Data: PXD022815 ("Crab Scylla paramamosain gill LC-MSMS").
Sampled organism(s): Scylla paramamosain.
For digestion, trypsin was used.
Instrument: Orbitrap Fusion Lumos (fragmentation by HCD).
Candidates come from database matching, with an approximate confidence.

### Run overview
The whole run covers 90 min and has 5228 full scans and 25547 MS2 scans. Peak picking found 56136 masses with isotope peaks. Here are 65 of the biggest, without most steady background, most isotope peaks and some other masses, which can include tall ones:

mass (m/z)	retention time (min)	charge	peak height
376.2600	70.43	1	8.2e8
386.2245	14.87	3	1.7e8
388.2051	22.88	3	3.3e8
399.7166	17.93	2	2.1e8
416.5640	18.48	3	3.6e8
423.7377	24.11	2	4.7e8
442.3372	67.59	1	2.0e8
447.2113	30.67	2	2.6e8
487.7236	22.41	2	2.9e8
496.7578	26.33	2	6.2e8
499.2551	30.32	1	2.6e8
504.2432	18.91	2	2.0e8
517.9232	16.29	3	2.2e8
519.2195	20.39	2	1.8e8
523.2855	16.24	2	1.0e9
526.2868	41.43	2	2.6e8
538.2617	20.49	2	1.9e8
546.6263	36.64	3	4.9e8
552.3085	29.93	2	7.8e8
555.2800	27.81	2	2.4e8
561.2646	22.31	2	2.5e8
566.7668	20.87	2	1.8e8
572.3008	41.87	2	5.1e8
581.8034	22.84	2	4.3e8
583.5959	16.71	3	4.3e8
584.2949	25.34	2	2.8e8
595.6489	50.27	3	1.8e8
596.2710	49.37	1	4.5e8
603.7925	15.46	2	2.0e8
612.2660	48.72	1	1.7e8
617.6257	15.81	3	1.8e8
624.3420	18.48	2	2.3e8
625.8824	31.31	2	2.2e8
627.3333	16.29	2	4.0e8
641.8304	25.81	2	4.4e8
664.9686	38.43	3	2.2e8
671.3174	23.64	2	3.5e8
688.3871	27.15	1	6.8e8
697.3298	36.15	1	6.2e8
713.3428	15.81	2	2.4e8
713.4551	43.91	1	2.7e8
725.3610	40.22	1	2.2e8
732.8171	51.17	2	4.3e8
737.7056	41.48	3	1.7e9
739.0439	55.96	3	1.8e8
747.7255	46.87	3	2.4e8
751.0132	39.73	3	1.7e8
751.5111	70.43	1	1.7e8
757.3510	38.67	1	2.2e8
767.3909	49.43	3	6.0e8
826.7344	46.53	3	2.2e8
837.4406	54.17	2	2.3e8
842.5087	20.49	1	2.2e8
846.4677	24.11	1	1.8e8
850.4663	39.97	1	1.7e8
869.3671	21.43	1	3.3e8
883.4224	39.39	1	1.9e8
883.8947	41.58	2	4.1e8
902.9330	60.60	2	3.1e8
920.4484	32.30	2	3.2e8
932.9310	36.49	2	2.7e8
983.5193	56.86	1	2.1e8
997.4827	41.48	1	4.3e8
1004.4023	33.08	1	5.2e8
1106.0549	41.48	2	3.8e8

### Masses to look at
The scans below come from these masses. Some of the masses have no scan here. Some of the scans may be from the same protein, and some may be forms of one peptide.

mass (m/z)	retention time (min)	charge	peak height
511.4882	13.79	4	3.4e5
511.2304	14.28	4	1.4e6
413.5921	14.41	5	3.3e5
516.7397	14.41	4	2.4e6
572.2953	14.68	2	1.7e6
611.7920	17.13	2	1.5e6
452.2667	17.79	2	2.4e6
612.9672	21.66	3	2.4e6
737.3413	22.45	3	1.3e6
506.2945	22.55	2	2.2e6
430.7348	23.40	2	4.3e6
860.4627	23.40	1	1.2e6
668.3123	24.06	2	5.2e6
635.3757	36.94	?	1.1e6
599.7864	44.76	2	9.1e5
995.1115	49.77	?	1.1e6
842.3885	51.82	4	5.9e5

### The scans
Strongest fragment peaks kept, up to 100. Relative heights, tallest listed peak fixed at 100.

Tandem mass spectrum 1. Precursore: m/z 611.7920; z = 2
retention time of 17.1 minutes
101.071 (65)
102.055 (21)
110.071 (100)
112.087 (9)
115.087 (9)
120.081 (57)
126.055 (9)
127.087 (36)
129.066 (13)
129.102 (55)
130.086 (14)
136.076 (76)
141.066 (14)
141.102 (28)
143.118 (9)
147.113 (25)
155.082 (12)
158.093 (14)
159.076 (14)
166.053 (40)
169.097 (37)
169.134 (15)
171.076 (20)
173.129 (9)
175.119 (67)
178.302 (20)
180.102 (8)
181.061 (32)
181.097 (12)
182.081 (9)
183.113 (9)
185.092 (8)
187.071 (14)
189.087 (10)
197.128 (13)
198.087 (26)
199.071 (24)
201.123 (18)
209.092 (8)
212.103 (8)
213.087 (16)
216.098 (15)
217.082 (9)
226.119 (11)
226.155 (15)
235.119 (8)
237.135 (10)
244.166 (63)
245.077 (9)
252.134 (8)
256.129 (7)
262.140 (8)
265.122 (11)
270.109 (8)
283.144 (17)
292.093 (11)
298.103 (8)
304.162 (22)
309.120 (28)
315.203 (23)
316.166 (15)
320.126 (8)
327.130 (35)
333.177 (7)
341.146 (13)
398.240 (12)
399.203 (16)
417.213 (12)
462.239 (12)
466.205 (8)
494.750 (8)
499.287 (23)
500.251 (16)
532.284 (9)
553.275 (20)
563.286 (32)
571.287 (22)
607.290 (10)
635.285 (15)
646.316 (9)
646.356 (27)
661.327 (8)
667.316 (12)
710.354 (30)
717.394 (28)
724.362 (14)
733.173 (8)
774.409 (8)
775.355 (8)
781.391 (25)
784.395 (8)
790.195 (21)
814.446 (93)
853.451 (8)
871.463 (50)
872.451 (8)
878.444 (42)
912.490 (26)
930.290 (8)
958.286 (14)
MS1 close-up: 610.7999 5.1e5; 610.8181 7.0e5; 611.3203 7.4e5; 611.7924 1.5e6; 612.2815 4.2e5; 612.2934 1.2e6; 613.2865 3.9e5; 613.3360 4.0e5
Plausible peptides: {"ESQPAFTM[Oxidation]APK": 0.99}
Protein: Outer dense fiber protein 3 (O3P69_017967, A0AAW0TJN6)
Peak annotations: {"imm(Q)": 101.071, "a1": 102.055, "imm(F)": 120.081, "y1-H2O": 129.102, "y1-NH3": 130.086, "y1": 147.113, "a2": 189.087, "b2-H2O": 199.071, "b2": 217.082, "y2-H2O": 226.155, "y2": 244.166, "y3": 315.203, "internal PAF": 316.166, "internal TM[Oxidation]A": 320.126, "b3-H2O": 327.130, "y4-CH4SO": 398.240, "internal PAFT": 417.213, "y4": 462.239, "y9-H2O^2": 494.750, "y5-CH4SO": 499.287, "y5": 563.286, "internal PAFTM[Oxidation]A": 635.285, "y6-CH4SO": 646.356, "y6": 710.354, "y7-CH4SO": 717.394, "y7": 781.391, "y8-CH4SO": 814.446, "y8": 878.444}

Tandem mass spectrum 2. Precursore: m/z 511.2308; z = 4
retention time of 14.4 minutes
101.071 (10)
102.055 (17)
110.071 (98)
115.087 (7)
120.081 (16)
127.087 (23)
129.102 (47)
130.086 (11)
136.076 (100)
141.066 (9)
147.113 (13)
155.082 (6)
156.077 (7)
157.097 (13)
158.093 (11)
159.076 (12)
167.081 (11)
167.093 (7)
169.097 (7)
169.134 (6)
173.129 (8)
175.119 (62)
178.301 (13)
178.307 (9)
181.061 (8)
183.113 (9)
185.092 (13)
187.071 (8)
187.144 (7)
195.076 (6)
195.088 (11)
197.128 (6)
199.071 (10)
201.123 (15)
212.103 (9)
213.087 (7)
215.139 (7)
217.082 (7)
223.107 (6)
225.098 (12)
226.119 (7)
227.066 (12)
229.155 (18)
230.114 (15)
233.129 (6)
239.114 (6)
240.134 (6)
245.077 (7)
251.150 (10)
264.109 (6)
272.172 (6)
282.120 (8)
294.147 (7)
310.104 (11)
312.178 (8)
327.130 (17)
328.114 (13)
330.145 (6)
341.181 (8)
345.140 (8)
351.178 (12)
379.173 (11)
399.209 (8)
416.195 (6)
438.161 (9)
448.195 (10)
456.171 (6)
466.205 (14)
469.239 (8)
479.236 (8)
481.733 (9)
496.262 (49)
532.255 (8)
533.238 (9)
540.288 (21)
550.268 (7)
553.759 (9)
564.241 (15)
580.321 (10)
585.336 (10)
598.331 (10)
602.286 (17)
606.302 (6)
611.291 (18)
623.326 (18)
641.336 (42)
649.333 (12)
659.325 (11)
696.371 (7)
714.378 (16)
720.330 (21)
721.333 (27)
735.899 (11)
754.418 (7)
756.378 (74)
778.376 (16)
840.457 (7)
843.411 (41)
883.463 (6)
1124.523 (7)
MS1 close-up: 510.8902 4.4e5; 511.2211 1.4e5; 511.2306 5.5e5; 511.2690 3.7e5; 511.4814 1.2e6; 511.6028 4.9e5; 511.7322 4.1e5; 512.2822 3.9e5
Plausible peptides: {"EDTQPSYPSGHSPYPSHR": 0.99}
Protein: EGF-like domain-containing protein (O3P69_020382, A0AAW0TPR6)
Peak annotations: {"imm(Q)": 101.071, "a1": 102.055, "imm(H)": 110.071, "imm(Y)": 136.076, "internal PS-CO": 157.097, "y1-NH3": 158.093, "internal PS-H2O": 167.081, "internal GH-CO": 167.093, "y1": 175.119, "internal PS": 185.092, "internal GH": 195.088, "internal TQ-H2O": 212.103, "a2": 217.082, "internal HS": 225.098, "internal QP": 226.119, "b2-H2O": 227.066, "internal TQ": 230.114, "b2": 245.077, "internal SGH-H2O": 264.109, "internal SGH": 282.120, "y2": 312.178, "internal DTQ-H2O": 327.130, "b3-H2O": 328.114, "internal DTQ": 345.140, "internal PSGH": 379.173, "y3": 399.209, "b4-H2O": 456.171, "internal PSGHS": 466.205, "y4-NH3": 479.236, "y8-H2O^2": 481.733, "y4": 496.262, "y10-H2O^2": 553.759, "y11-H2O^2": 602.286, "y11^2": 611.291, "y5": 659.325, "y6": 756.378, "y7": 843.411, "y10": 1124.523}

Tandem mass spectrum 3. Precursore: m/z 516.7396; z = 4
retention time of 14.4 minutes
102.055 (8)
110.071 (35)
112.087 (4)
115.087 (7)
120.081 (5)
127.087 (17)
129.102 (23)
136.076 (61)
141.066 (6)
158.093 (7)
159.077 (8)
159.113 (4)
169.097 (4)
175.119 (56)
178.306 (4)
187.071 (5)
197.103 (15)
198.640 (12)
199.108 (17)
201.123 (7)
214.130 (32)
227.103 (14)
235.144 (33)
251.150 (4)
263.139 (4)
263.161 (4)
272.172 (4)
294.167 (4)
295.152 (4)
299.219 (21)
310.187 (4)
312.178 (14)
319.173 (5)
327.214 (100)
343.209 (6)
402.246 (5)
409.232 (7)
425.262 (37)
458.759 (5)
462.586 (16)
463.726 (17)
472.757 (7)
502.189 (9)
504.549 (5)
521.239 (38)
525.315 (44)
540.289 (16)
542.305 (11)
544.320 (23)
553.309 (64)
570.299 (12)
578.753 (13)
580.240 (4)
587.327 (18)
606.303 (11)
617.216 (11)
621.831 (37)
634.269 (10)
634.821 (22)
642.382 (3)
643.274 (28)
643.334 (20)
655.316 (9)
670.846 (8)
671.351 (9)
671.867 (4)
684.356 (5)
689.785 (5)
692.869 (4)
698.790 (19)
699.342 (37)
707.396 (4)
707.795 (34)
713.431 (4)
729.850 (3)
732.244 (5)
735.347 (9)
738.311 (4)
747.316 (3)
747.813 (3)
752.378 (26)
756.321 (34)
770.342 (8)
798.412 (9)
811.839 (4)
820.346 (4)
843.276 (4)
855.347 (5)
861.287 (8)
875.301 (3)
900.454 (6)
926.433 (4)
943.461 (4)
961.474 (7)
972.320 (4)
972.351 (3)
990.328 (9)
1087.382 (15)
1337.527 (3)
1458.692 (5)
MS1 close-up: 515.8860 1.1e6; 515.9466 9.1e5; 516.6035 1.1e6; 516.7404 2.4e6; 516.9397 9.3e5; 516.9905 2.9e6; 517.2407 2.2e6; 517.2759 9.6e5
Plausible peptides: {"GRLPEPEEDDRDDDLHR": 0.99}
Protein: EGF-like domain-containing protein (O3P69_020382, A0AAW0TPR6)
Peak annotations: {"imm(E)": 102.055, "imm(H)": 110.071, "imm(R-NH3)": 112.087, "y1-NH3": 158.093, "y1": 175.119, "b2-NH3": 197.103, "internal PE-CO": 199.108, "b2": 214.130, "internal PE": 227.103, "internal LH": 251.150, "y2-H2O": 294.167, "y2-NH3": 295.152, "a3": 299.219, "b3-NH3": 310.187, "y2": 312.178, "b3": 327.214, "y3": 425.262, "y7^2": 463.726, "internal DDRD": 502.189, "y12^3": 504.549, "y8^2": 521.239, "a5": 525.315, "y4": 540.289, "b5": 553.309, "y9^2": 578.753, "y10-H2O^2": 634.269, "y10^2": 643.274, "y5": 655.316, "y11-H2O^2": 698.790, "y11^2": 707.795, "y12-H2O^2": 747.316, "y12-NH3^2": 747.813, "y12^2": 756.321, "y6": 770.342, "b14-NH3^2": 811.839, "b14^2": 820.346}

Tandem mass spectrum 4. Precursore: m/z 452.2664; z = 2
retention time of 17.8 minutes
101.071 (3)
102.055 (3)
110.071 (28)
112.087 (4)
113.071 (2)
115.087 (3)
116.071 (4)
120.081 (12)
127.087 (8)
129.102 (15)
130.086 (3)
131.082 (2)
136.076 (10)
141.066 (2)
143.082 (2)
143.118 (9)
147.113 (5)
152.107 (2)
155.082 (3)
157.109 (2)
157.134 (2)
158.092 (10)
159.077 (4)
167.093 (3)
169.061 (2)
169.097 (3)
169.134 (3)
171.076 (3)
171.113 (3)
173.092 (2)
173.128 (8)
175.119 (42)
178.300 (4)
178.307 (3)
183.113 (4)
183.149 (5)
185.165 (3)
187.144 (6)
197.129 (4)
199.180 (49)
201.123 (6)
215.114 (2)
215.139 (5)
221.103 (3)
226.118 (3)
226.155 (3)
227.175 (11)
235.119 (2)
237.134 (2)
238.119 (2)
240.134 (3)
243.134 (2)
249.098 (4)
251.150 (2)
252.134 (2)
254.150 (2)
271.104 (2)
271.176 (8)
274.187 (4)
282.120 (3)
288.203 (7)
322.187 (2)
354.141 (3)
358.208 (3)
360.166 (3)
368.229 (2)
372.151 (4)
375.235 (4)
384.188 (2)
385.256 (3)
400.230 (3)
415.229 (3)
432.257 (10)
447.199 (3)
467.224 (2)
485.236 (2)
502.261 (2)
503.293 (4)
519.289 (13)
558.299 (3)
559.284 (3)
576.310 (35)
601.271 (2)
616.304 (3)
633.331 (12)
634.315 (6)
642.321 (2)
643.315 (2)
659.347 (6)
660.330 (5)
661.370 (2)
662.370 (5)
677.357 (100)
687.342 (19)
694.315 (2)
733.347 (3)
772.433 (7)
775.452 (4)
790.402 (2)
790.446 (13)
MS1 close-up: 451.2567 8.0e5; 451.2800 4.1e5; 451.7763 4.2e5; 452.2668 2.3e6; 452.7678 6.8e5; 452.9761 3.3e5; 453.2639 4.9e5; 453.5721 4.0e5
Plausible peptides: {"LLTGSGSLR": 0.99}
Protein: EGF-like domain-containing protein (O3P69_020382, A0AAW0TPR6)
Peak annotations: {"imm(R-NH3)": 112.087, "internal TG-CO": 131.082, "internal TG-H2O": 141.066, "y1-H2O": 157.109, "y1-NH3": 158.092, "internal TG": 159.077, "internal SL-CO": 173.128, "y1": 175.119, "internal SL-H2O": 183.113, "internal LT-CO": 187.144, "internal LT-H2O": 197.129, "a2": 199.180, "internal SL": 201.123, "internal LT": 215.139, "b2": 227.175, "y2-NH3": 271.176, "y2": 288.203, "y3-NH3": 358.208, "y3": 375.235, "y4-NH3": 415.229, "y4": 432.257, "y5-NH3": 502.261, "y5": 519.289, "y6-H2O": 558.299, "y6-NH3": 559.284, "y6": 576.310, "y7-H2O": 659.347, "y7-NH3": 660.330, "y7": 677.357, "y8-H2O": 772.433, "y8": 790.446}

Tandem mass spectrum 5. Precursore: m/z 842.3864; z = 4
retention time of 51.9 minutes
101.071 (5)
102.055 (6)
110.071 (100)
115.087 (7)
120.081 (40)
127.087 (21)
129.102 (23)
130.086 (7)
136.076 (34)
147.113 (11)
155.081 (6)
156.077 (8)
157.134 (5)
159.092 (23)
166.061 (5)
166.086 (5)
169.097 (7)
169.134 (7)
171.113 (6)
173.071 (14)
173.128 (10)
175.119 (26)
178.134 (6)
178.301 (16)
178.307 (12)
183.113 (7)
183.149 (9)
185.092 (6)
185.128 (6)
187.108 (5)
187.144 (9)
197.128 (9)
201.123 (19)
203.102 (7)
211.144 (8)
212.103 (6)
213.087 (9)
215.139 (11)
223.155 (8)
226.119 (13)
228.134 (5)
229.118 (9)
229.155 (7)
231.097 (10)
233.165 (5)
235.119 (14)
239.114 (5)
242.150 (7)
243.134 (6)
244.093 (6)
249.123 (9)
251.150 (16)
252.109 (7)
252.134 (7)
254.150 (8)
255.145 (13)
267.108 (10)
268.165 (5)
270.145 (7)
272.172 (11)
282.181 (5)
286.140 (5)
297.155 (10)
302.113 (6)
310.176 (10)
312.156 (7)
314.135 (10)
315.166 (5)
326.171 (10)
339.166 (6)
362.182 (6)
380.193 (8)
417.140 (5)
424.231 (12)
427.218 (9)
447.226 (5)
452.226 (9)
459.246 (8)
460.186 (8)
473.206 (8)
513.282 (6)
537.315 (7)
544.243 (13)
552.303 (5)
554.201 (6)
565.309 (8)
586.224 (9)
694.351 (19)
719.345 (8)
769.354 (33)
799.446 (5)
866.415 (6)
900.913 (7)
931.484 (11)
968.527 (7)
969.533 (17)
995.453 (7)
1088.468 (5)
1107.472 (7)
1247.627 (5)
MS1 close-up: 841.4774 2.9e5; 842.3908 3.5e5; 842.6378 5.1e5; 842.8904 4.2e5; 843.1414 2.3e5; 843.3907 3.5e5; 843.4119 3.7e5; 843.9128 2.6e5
Plausible peptides: no peptide assigned

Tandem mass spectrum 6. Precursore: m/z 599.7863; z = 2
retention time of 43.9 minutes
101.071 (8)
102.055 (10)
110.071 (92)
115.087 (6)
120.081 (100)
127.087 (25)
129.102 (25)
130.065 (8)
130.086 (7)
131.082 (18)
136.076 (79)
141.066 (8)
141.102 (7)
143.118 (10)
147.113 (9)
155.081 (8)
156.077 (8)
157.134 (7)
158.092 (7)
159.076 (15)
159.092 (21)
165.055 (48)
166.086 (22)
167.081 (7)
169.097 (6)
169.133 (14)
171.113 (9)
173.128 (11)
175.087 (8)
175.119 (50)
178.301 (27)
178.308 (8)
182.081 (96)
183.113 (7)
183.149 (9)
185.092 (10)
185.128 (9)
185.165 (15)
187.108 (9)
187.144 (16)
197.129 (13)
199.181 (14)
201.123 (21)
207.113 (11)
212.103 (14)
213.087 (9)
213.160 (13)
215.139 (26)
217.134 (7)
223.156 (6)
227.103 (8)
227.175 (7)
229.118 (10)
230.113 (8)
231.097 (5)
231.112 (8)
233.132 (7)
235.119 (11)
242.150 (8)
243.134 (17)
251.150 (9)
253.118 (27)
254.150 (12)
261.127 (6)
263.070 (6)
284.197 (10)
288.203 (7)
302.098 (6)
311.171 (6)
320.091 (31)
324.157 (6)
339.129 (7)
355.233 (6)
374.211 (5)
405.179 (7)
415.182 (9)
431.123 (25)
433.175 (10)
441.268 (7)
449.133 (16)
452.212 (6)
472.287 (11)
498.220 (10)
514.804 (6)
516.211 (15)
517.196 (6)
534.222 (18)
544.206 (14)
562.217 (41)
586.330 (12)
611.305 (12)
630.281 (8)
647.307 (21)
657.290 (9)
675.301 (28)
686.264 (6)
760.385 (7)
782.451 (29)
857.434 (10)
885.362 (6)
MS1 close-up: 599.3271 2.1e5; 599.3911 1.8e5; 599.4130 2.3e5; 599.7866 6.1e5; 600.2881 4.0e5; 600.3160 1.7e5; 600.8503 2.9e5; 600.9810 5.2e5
Plausible peptides: {"IEGDM[Oxidation]IIASAY": 0.99}
Protein: Large ribosomal subunit protein uL18 (O3P69_003432, A0AAW0UGN9)
Peak annotations: {"imm(E)": 102.055, "imm(Y)": 136.076, "y1": 182.081, "internal ASA-H2O": 212.103, "a2": 215.139, "internal ASA": 230.113, "b2": 243.134, "y2": 253.118, "internal EGD": 302.098, "internal GDM[Oxidation]": 320.091, "internal M[Oxidation]II": 374.211, "b4": 415.182, "internal GDM[Oxidation]I": 433.175, "internal EGDM[Oxidation]": 449.133, "b5-CH4SO": 498.220, "a5": 534.222, "b5-H2O": 544.206, "b5": 562.217, "b6-CH4SO": 611.305, "a6": 647.307, "b6-H2O": 657.290, "b6": 675.301}

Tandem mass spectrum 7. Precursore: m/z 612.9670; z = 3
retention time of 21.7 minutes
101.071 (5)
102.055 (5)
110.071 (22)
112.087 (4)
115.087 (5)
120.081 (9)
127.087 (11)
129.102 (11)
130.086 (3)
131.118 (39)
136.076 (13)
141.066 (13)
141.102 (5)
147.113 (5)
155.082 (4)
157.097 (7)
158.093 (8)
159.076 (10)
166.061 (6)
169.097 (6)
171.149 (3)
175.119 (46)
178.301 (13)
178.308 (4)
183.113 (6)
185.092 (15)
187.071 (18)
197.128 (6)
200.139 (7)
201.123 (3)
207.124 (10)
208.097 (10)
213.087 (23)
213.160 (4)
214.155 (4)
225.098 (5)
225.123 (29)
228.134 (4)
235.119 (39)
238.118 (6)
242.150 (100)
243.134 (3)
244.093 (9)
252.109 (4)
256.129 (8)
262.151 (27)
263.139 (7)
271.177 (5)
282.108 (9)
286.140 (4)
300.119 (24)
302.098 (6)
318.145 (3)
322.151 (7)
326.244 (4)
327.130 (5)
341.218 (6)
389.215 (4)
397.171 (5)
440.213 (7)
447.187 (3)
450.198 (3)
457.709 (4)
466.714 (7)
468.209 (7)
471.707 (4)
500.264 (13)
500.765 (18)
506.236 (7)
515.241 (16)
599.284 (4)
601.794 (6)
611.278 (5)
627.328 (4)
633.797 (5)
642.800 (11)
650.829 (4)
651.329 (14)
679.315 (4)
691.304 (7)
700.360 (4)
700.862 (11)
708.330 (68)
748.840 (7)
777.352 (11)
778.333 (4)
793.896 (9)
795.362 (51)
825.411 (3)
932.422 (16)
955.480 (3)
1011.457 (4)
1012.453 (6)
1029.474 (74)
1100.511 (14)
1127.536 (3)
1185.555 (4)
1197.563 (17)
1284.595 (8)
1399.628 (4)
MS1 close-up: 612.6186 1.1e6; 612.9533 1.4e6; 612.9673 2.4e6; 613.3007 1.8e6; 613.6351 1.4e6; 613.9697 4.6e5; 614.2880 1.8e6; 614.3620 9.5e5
Plausible peptides: {"LQVPDSPAPHSPGYESR": 0.99}
Protein: EGF-like domain-containing protein (O3P69_020382, A0AAW0TPR6)
Peak annotations: {"imm(Q)": 101.071, "imm(E)": 102.055, "imm(H)": 110.071, "imm(R-NH3)": 112.087, "internal PG-CO": 127.087, "imm(Y)": 136.076, "internal PA-CO": 141.102, "internal PG": 155.082, "internal SP-CO": 157.097, "y1-NH3": 158.093, "internal PA": 169.097, "y1": 175.119, "internal SP": 185.092, "internal VP": 197.128, "internal QV-CO": 200.139, "internal PH-CO": 207.124, "internal PD": 213.087, "a2": 214.155, "internal HS": 225.098, "b2-NH3": 225.123, "internal QV": 228.134, "internal PH": 235.119, "internal SPA-H2O": 238.118, "b2": 242.150, "internal SPA": 256.129, "y2": 262.151, "internal PDS-H2O": 282.108, "internal PDS": 300.119, "internal PGY": 318.145, "internal PHS": 322.151, "b3": 341.218, "internal PDSP": 397.171, "internal QVPD": 440.213, "internal PGYE": 447.187, "y8-H2O^2": 457.709, "y8^2": 466.714, "internal PDSPA": 468.209, "y9-H2O^2": 506.236, "y9^2": 515.241, "y11^2": 599.284, "y5": 611.278, "y12-H2O^2": 633.797, "y12^2": 642.800, "y6-NH3": 691.304, "y6": 708.330, "y14^2": 748.840, "y7-H2O": 777.352, "y7-NH3": 778.333, "y7": 795.362, "y8": 932.422, "y9-H2O": 1011.457, "y9-NH3": 1012.453, "y9": 1029.474, "y10": 1100.511, "y11": 1197.563, "y12": 1284.595, "y13": 1399.628}

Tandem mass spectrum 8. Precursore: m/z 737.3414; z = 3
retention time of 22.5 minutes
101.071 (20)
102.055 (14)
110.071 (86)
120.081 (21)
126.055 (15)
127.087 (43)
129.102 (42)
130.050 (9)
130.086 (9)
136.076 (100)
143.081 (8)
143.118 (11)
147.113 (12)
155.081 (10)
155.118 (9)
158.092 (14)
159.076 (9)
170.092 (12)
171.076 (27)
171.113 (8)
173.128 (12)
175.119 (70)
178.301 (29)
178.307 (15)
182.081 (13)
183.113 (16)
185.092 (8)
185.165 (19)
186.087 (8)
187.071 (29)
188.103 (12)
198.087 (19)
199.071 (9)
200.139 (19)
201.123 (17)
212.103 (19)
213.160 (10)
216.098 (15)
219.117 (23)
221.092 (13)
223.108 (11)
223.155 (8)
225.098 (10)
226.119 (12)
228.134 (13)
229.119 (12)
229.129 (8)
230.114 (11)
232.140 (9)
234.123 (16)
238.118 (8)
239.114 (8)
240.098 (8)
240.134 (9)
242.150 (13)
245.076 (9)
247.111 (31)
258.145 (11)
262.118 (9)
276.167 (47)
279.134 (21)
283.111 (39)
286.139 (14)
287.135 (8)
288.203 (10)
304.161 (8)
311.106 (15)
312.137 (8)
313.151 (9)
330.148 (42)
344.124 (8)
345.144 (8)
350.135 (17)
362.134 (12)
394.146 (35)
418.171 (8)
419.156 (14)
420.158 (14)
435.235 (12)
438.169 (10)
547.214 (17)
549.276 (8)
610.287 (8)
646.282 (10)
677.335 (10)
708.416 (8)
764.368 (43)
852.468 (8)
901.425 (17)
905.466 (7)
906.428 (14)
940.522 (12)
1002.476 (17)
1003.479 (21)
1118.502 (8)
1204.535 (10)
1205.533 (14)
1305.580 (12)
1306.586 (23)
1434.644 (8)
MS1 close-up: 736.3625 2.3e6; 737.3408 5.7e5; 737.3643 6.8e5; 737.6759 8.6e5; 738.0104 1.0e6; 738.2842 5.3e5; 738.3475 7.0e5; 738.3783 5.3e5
Plausible peptides: {"QSYGEVLQTSDTHSQNRPY": 0.99}
Protein: EGF-like domain-containing protein (O3P69_020382, A0AAW0TPR6)
Peak annotations: {"a1": 101.071, "imm(E)": 102.055, "imm(H)": 110.071, "imm(Y)": 136.076, "y1": 182.081, "a2": 188.103, "b2-H2O": 198.087, "b2-NH3": 199.071, "b2": 216.098, "y2": 279.134, "internal GEV": 286.139, "internal YGE": 350.135, "b3-NH3": 362.134, "b4-H2O": 418.171, "b4-NH3": 419.156, "y3": 435.235, "b5-H2O": 547.214, "y4": 549.276, "b6-H2O": 646.282, "y5": 677.335, "y6": 764.368, "y7": 901.425, "y8": 1002.476, "y8+i": 1003.479, "y10": 1204.535, "y10+i": 1205.533, "y11": 1305.580}

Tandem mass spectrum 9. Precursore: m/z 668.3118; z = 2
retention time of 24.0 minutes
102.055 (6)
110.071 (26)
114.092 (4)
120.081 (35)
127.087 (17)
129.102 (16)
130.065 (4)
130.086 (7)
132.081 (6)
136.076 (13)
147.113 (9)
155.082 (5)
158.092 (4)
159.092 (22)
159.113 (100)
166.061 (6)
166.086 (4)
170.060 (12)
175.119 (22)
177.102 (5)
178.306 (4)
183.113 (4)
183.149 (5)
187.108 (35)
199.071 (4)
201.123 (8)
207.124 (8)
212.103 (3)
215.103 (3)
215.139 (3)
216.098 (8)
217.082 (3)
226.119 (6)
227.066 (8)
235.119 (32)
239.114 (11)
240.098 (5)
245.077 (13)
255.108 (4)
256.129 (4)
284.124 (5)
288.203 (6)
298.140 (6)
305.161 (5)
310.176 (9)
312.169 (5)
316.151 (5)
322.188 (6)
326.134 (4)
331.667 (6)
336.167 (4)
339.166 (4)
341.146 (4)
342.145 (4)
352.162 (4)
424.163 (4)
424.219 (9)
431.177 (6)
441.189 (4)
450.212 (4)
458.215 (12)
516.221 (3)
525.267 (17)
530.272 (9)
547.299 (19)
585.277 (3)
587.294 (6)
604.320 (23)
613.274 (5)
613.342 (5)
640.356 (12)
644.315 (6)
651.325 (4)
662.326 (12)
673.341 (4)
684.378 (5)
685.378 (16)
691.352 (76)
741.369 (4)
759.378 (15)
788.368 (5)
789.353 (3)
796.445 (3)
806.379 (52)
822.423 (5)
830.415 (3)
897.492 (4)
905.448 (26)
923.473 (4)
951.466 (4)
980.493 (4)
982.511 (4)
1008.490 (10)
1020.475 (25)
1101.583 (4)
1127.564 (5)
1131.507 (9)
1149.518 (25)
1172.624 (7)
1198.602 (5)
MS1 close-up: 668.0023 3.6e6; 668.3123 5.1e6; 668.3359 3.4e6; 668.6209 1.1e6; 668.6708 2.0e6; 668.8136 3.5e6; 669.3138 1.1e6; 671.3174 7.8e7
Plausible peptides: {"SVEDVDSGPGAFR": 0.99}
Protein: Large ribosomal subunit protein uL18 (O3P69_003432, A0AAW0UGN9)
Peak annotations: {"imm(E)": 102.055, "imm(F)": 120.081, "internal GP-CO": 127.087, "internal GP": 155.082, "y1-NH3": 158.092, "a2": 159.113, "y1": 175.119, "b2": 187.108, "internal GPG": 212.103, "internal DV": 215.103, "internal ED-CO": 217.082, "internal PGA": 226.119, "internal ED-H2O": 227.066, "internal ED": 245.077, "b3-H2O": 298.140, "y2-NH3": 305.161, "b3": 316.151, "y2": 322.188, "b4": 431.177, "y5-NH3": 530.272, "y5": 547.299, "y6-NH3": 587.294, "y6": 604.320, "y7-H2O": 673.341, "y7": 691.352, "y8-H2O": 788.368, "y8-NH3": 789.353, "y8": 806.379, "y9": 905.448, "y10": 1020.475, "y11-H2O": 1131.507, "y11": 1149.518}

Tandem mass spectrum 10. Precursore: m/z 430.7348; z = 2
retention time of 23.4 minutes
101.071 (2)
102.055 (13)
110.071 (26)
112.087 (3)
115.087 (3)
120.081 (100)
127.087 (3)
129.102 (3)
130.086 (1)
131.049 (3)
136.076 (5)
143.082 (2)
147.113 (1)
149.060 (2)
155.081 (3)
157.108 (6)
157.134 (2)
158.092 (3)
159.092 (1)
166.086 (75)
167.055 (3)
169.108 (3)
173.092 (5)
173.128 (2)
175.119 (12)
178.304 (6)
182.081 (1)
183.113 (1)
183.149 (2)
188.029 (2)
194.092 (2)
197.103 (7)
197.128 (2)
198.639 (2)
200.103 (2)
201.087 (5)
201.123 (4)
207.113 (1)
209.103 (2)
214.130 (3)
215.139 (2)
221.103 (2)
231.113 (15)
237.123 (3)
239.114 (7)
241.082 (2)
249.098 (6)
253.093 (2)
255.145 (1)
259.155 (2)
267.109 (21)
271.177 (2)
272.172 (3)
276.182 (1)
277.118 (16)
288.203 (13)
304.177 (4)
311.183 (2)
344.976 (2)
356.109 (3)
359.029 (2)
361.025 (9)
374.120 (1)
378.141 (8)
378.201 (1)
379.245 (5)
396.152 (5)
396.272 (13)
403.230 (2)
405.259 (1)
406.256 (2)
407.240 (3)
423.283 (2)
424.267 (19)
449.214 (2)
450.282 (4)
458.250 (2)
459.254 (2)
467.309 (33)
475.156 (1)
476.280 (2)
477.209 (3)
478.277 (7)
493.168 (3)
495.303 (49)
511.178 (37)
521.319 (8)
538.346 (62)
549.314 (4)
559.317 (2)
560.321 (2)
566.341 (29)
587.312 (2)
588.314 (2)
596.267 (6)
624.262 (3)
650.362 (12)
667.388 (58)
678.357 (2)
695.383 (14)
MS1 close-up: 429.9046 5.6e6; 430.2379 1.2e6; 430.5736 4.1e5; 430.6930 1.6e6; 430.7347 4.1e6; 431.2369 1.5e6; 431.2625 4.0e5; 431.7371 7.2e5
Plausible peptides: {"RGPIAAEF": 0.98}
Protein: Outer dense fiber protein 3 (O3P69_017967, A0AAW0TJN6)
Peak annotations: {"imm(E)": 102.055, "imm(R-NH3)": 112.087, "imm(F)": 120.081, "y1": 166.086, "b2-NH3": 197.103, "b2": 214.130, "y2-H2O": 277.118, "b3": 311.183, "a4": 396.272, "b4-H2O": 406.256, "b4-NH3": 407.240, "b4": 424.267, "a5": 467.309, "b5-NH3": 478.277, "b5": 495.303, "a6": 538.346, "b6-NH3": 549.314, "b6": 566.341, "a7": 667.388, "b7-NH3": 678.357, "b7": 695.383}

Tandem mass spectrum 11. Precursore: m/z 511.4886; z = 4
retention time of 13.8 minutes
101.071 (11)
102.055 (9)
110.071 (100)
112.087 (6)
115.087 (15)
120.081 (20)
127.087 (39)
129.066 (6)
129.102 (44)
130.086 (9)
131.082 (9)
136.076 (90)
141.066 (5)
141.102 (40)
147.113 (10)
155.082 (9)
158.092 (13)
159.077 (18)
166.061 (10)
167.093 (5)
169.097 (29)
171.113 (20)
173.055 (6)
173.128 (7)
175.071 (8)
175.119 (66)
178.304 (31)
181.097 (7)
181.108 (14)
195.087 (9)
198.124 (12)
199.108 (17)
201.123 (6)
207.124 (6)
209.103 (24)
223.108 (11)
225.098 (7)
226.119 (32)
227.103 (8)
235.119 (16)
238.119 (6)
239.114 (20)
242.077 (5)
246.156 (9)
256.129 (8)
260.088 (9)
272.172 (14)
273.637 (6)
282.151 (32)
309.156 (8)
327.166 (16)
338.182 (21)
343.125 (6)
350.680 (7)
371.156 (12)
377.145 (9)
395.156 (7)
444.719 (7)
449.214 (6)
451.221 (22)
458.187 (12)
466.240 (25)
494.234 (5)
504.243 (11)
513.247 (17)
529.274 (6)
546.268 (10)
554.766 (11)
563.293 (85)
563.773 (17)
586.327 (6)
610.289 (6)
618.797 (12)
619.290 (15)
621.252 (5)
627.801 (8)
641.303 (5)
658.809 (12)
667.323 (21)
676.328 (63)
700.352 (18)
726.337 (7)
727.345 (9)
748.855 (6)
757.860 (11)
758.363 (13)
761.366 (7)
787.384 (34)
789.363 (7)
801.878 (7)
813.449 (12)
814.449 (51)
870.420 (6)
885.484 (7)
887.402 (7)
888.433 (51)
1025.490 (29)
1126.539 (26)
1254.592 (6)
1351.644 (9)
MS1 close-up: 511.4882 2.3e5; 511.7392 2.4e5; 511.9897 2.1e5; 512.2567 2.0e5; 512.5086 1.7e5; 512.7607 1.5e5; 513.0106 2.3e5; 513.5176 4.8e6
Plausible peptides: {"APTGN[Deamidated]SYPQTHTSHPQYR": 0.90}
Protein: EGF-like domain-containing protein (O3P69_020382, A0AAW0TPR6)
Peak annotations: {"imm(Q)": 101.071, "imm(H)": 110.071, "imm(R-NH3)": 112.087, "internal TG-CO": 131.082, "imm(Y)": 136.076, "internal TG-H2O": 141.066, "a2": 141.102, "y1-NH3": 158.092, "internal TG": 159.077, "b2": 169.097, "internal PT-CO": 171.113, "internal GN[Deamidated]": 173.055, "y1": 175.119, "internal PT-H2O": 181.097, "internal PQ-CO": 198.124, "internal PT": 199.108, "internal HP-CO": 207.124, "internal SH": 225.098, "internal PQ": 226.119, "internal HP": 235.119, "internal PTG-H2O": 238.119, "internal TH": 239.114, "internal GN[Deamidated]S-H2O": 242.077, "internal PTG": 256.129, "internal GN[Deamidated]S": 260.088, "y4-NH3^2": 273.637, "y4^2": 282.151, "b4-H2O": 309.156, "b4": 327.166, "y2": 338.182, "y5^2": 350.680, "internal PTGN[Deamidated]": 371.156, "y7^2": 444.719, "y3-NH3": 449.214, "y11^3": 451.221, "internal PTGN[Deamidated]S": 458.187, "y3": 466.240, "y8-H2O^2": 504.243, "y8^2": 513.247, "y4-NH3": 546.268, "y9-H2O^2": 554.766, "y4": 563.293, "y9^2": 563.773, "y10-H2O^2": 618.797, "y10-NH3^2": 619.290, "internal PTGN[Deamidated]SY": 621.252, "y10^2": 627.801, "y11-H2O^2": 667.323, "y11^2": 676.328, "y5": 700.352, "y12-H2O^2": 748.855, "y12^2": 757.860, "y12^2+i": 758.363, "y6": 787.384, "y7-H2O": 870.420, "y15^2": 887.402, "y7": 888.433, "y8": 1025.490, "y9": 1126.539, "y10": 1254.592, "y11": 1351.644}

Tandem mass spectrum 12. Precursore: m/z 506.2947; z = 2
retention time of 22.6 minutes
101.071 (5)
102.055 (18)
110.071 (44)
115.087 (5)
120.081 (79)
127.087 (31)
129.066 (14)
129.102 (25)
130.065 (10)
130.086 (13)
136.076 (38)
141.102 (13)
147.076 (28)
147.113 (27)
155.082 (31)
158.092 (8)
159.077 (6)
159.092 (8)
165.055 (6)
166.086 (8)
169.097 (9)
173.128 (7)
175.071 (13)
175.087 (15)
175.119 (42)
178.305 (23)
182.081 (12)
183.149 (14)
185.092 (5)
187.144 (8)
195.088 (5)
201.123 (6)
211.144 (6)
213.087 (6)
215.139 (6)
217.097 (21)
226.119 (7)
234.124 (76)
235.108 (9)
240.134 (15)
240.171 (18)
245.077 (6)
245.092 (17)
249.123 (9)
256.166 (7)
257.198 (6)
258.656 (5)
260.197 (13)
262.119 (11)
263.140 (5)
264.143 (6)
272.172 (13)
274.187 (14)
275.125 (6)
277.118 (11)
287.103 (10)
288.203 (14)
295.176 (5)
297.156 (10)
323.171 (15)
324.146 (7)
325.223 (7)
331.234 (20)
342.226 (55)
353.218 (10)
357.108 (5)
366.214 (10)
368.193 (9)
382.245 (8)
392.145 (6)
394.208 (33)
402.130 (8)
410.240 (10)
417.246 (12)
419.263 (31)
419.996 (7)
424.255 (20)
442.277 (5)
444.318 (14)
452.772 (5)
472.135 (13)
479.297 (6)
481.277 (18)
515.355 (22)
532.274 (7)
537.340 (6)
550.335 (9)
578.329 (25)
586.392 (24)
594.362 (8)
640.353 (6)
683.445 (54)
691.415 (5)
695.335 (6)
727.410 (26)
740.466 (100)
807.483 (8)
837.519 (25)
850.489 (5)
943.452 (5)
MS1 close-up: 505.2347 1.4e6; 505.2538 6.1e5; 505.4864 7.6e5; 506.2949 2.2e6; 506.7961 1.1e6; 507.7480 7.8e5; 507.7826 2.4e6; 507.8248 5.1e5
Plausible peptides: {"SSPGPAAIALK": 0.99}
Protein: Outer dense fiber protein 3 (O3P69_017967, A0AAW0TJN6)
Peak annotations: {"y1-H2O": 129.102, "y1-NH3": 130.086, "a2": 147.076, "y1": 147.113, "b2": 175.071, "internal GPA": 226.119, "internal PAA": 240.134, "internal AAI": 256.166, "y2": 260.197, "internal GPAA": 297.156, "internal PGPA": 323.171, "y3": 331.234, "y7^2": 342.226, "internal PAAI": 353.218, "internal PGPAA": 394.208, "y9^2": 419.263, "internal PAAIA": 424.255, "y4": 444.318, "y5": 515.355, "internal PAAIAL": 537.340, "y6": 586.392, "y7": 683.445, "y8": 740.466, "y9": 837.519}

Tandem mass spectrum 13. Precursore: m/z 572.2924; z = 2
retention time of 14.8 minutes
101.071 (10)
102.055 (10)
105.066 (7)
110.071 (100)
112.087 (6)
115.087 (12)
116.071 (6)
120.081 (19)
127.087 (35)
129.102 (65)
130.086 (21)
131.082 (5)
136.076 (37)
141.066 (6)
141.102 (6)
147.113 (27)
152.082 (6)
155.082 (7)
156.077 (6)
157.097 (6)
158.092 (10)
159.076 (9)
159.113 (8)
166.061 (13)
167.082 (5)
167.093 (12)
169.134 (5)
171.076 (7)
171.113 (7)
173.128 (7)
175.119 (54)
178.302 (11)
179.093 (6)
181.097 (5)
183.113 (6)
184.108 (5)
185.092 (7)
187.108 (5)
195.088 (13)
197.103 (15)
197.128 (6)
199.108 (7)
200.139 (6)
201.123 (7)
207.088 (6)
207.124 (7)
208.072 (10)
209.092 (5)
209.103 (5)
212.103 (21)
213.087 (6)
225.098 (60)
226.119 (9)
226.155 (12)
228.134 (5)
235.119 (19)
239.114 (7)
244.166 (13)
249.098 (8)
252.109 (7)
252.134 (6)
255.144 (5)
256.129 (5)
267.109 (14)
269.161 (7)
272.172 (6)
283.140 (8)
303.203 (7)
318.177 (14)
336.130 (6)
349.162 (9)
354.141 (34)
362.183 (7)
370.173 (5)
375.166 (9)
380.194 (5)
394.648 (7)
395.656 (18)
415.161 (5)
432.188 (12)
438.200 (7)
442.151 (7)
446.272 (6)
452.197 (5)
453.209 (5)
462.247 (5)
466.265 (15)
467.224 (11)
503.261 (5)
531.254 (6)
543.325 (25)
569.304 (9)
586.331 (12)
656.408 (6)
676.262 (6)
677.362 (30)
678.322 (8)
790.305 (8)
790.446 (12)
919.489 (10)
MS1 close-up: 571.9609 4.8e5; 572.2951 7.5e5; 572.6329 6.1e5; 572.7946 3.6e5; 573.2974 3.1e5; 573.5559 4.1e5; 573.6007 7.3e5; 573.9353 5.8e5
Plausible peptides: {"SHELPNYGVK": 0.99}
Protein: Large ribosomal subunit protein uL18 (O3P69_003432, A0AAW0UGN9)
Peak annotations: {"imm(E)": 102.055, "imm(H)": 110.071, "y1-H2O": 129.102, "y1-NH3": 130.086, "imm(Y)": 136.076, "y1": 147.113, "a2": 197.103, "b2-H2O": 207.088, "b2": 225.098, "y3": 303.203, "b3-H2O": 336.130, "b3": 354.141, "internal HEL-H2O": 362.183, "internal PNY": 375.166, "internal HEL": 380.194, "internal PNYG": 432.188, "y4": 466.265, "b4": 467.224, "internal PNYGV": 531.254, "y6": 677.362, "b6": 678.322, "y7": 790.446, "y8": 919.489}

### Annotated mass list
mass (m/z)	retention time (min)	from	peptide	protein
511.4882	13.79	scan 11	APTGN[Deamidated]SYPQTHTSHPQYR	EGF-like domain-containing protein (A0AAW0TPR6)
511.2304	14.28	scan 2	EDTQPSYPSGHSPYPSHR	EGF-like domain-containing protein (A0AAW0TPR6)
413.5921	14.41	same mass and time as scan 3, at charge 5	GRLPEPEEDDRDDDLHR	EGF-like domain-containing protein (A0AAW0TPR6)
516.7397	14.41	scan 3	GRLPEPEEDDRDDDLHR	EGF-like domain-containing protein (A0AAW0TPR6)
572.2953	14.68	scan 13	SHELPNYGVK	Large ribosomal subunit protein uL18 (A0AAW0UGN9)
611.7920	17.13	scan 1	ESQPAFTM[Oxidation]APK	Outer dense fiber protein 3 (A0AAW0TJN6)
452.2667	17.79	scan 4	LLTGSGSLR	EGF-like domain-containing protein (A0AAW0TPR6)
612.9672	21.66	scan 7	LQVPDSPAPHSPGYESR	EGF-like domain-containing protein (A0AAW0TPR6)
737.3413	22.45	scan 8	QSYGEVLQTSDTHSQNRPY	EGF-like domain-containing protein (A0AAW0TPR6)
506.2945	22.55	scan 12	SSPGPAAIALK	Outer dense fiber protein 3 (A0AAW0TJN6)
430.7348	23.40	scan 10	RGPIAAEF	Outer dense fiber protein 3 (A0AAW0TJN6)
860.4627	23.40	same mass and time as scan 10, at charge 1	RGPIAAEF	Outer dense fiber protein 3 (A0AAW0TJN6)
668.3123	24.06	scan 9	SVEDVDSGPGAFR	Large ribosomal subunit protein uL18 (A0AAW0UGN9)
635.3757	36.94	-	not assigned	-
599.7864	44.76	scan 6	IEGDM[Oxidation]IIASAY	Large ribosomal subunit protein uL18 (A0AAW0UGN9)
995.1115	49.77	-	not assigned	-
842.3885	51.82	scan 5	not assigned	-

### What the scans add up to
- Scans 1, 10 and 12: 3 peptides of Outer dense fiber protein 3 (O3P69_017967, A0AAW0TJN6). These scans cover residues 19-37 and 342-352 of its 400 residues.
- Scans 2, 3, 4, 7, 8 and 11: 6 peptides of EGF-like domain-containing protein (O3P69_020382, A0AAW0TPR6). These scans cover residues 325-342, 393-410, 585-601, 849-865, 953-971 and 1050-1058 of its 1316 residues.
- Scans 6, 9 and 13: 3 peptides of Large ribosomal subunit protein uL18 (O3P69_003432, A0AAW0UGN9). These scans cover residues 69-89 and 131-143 of its 305 residues.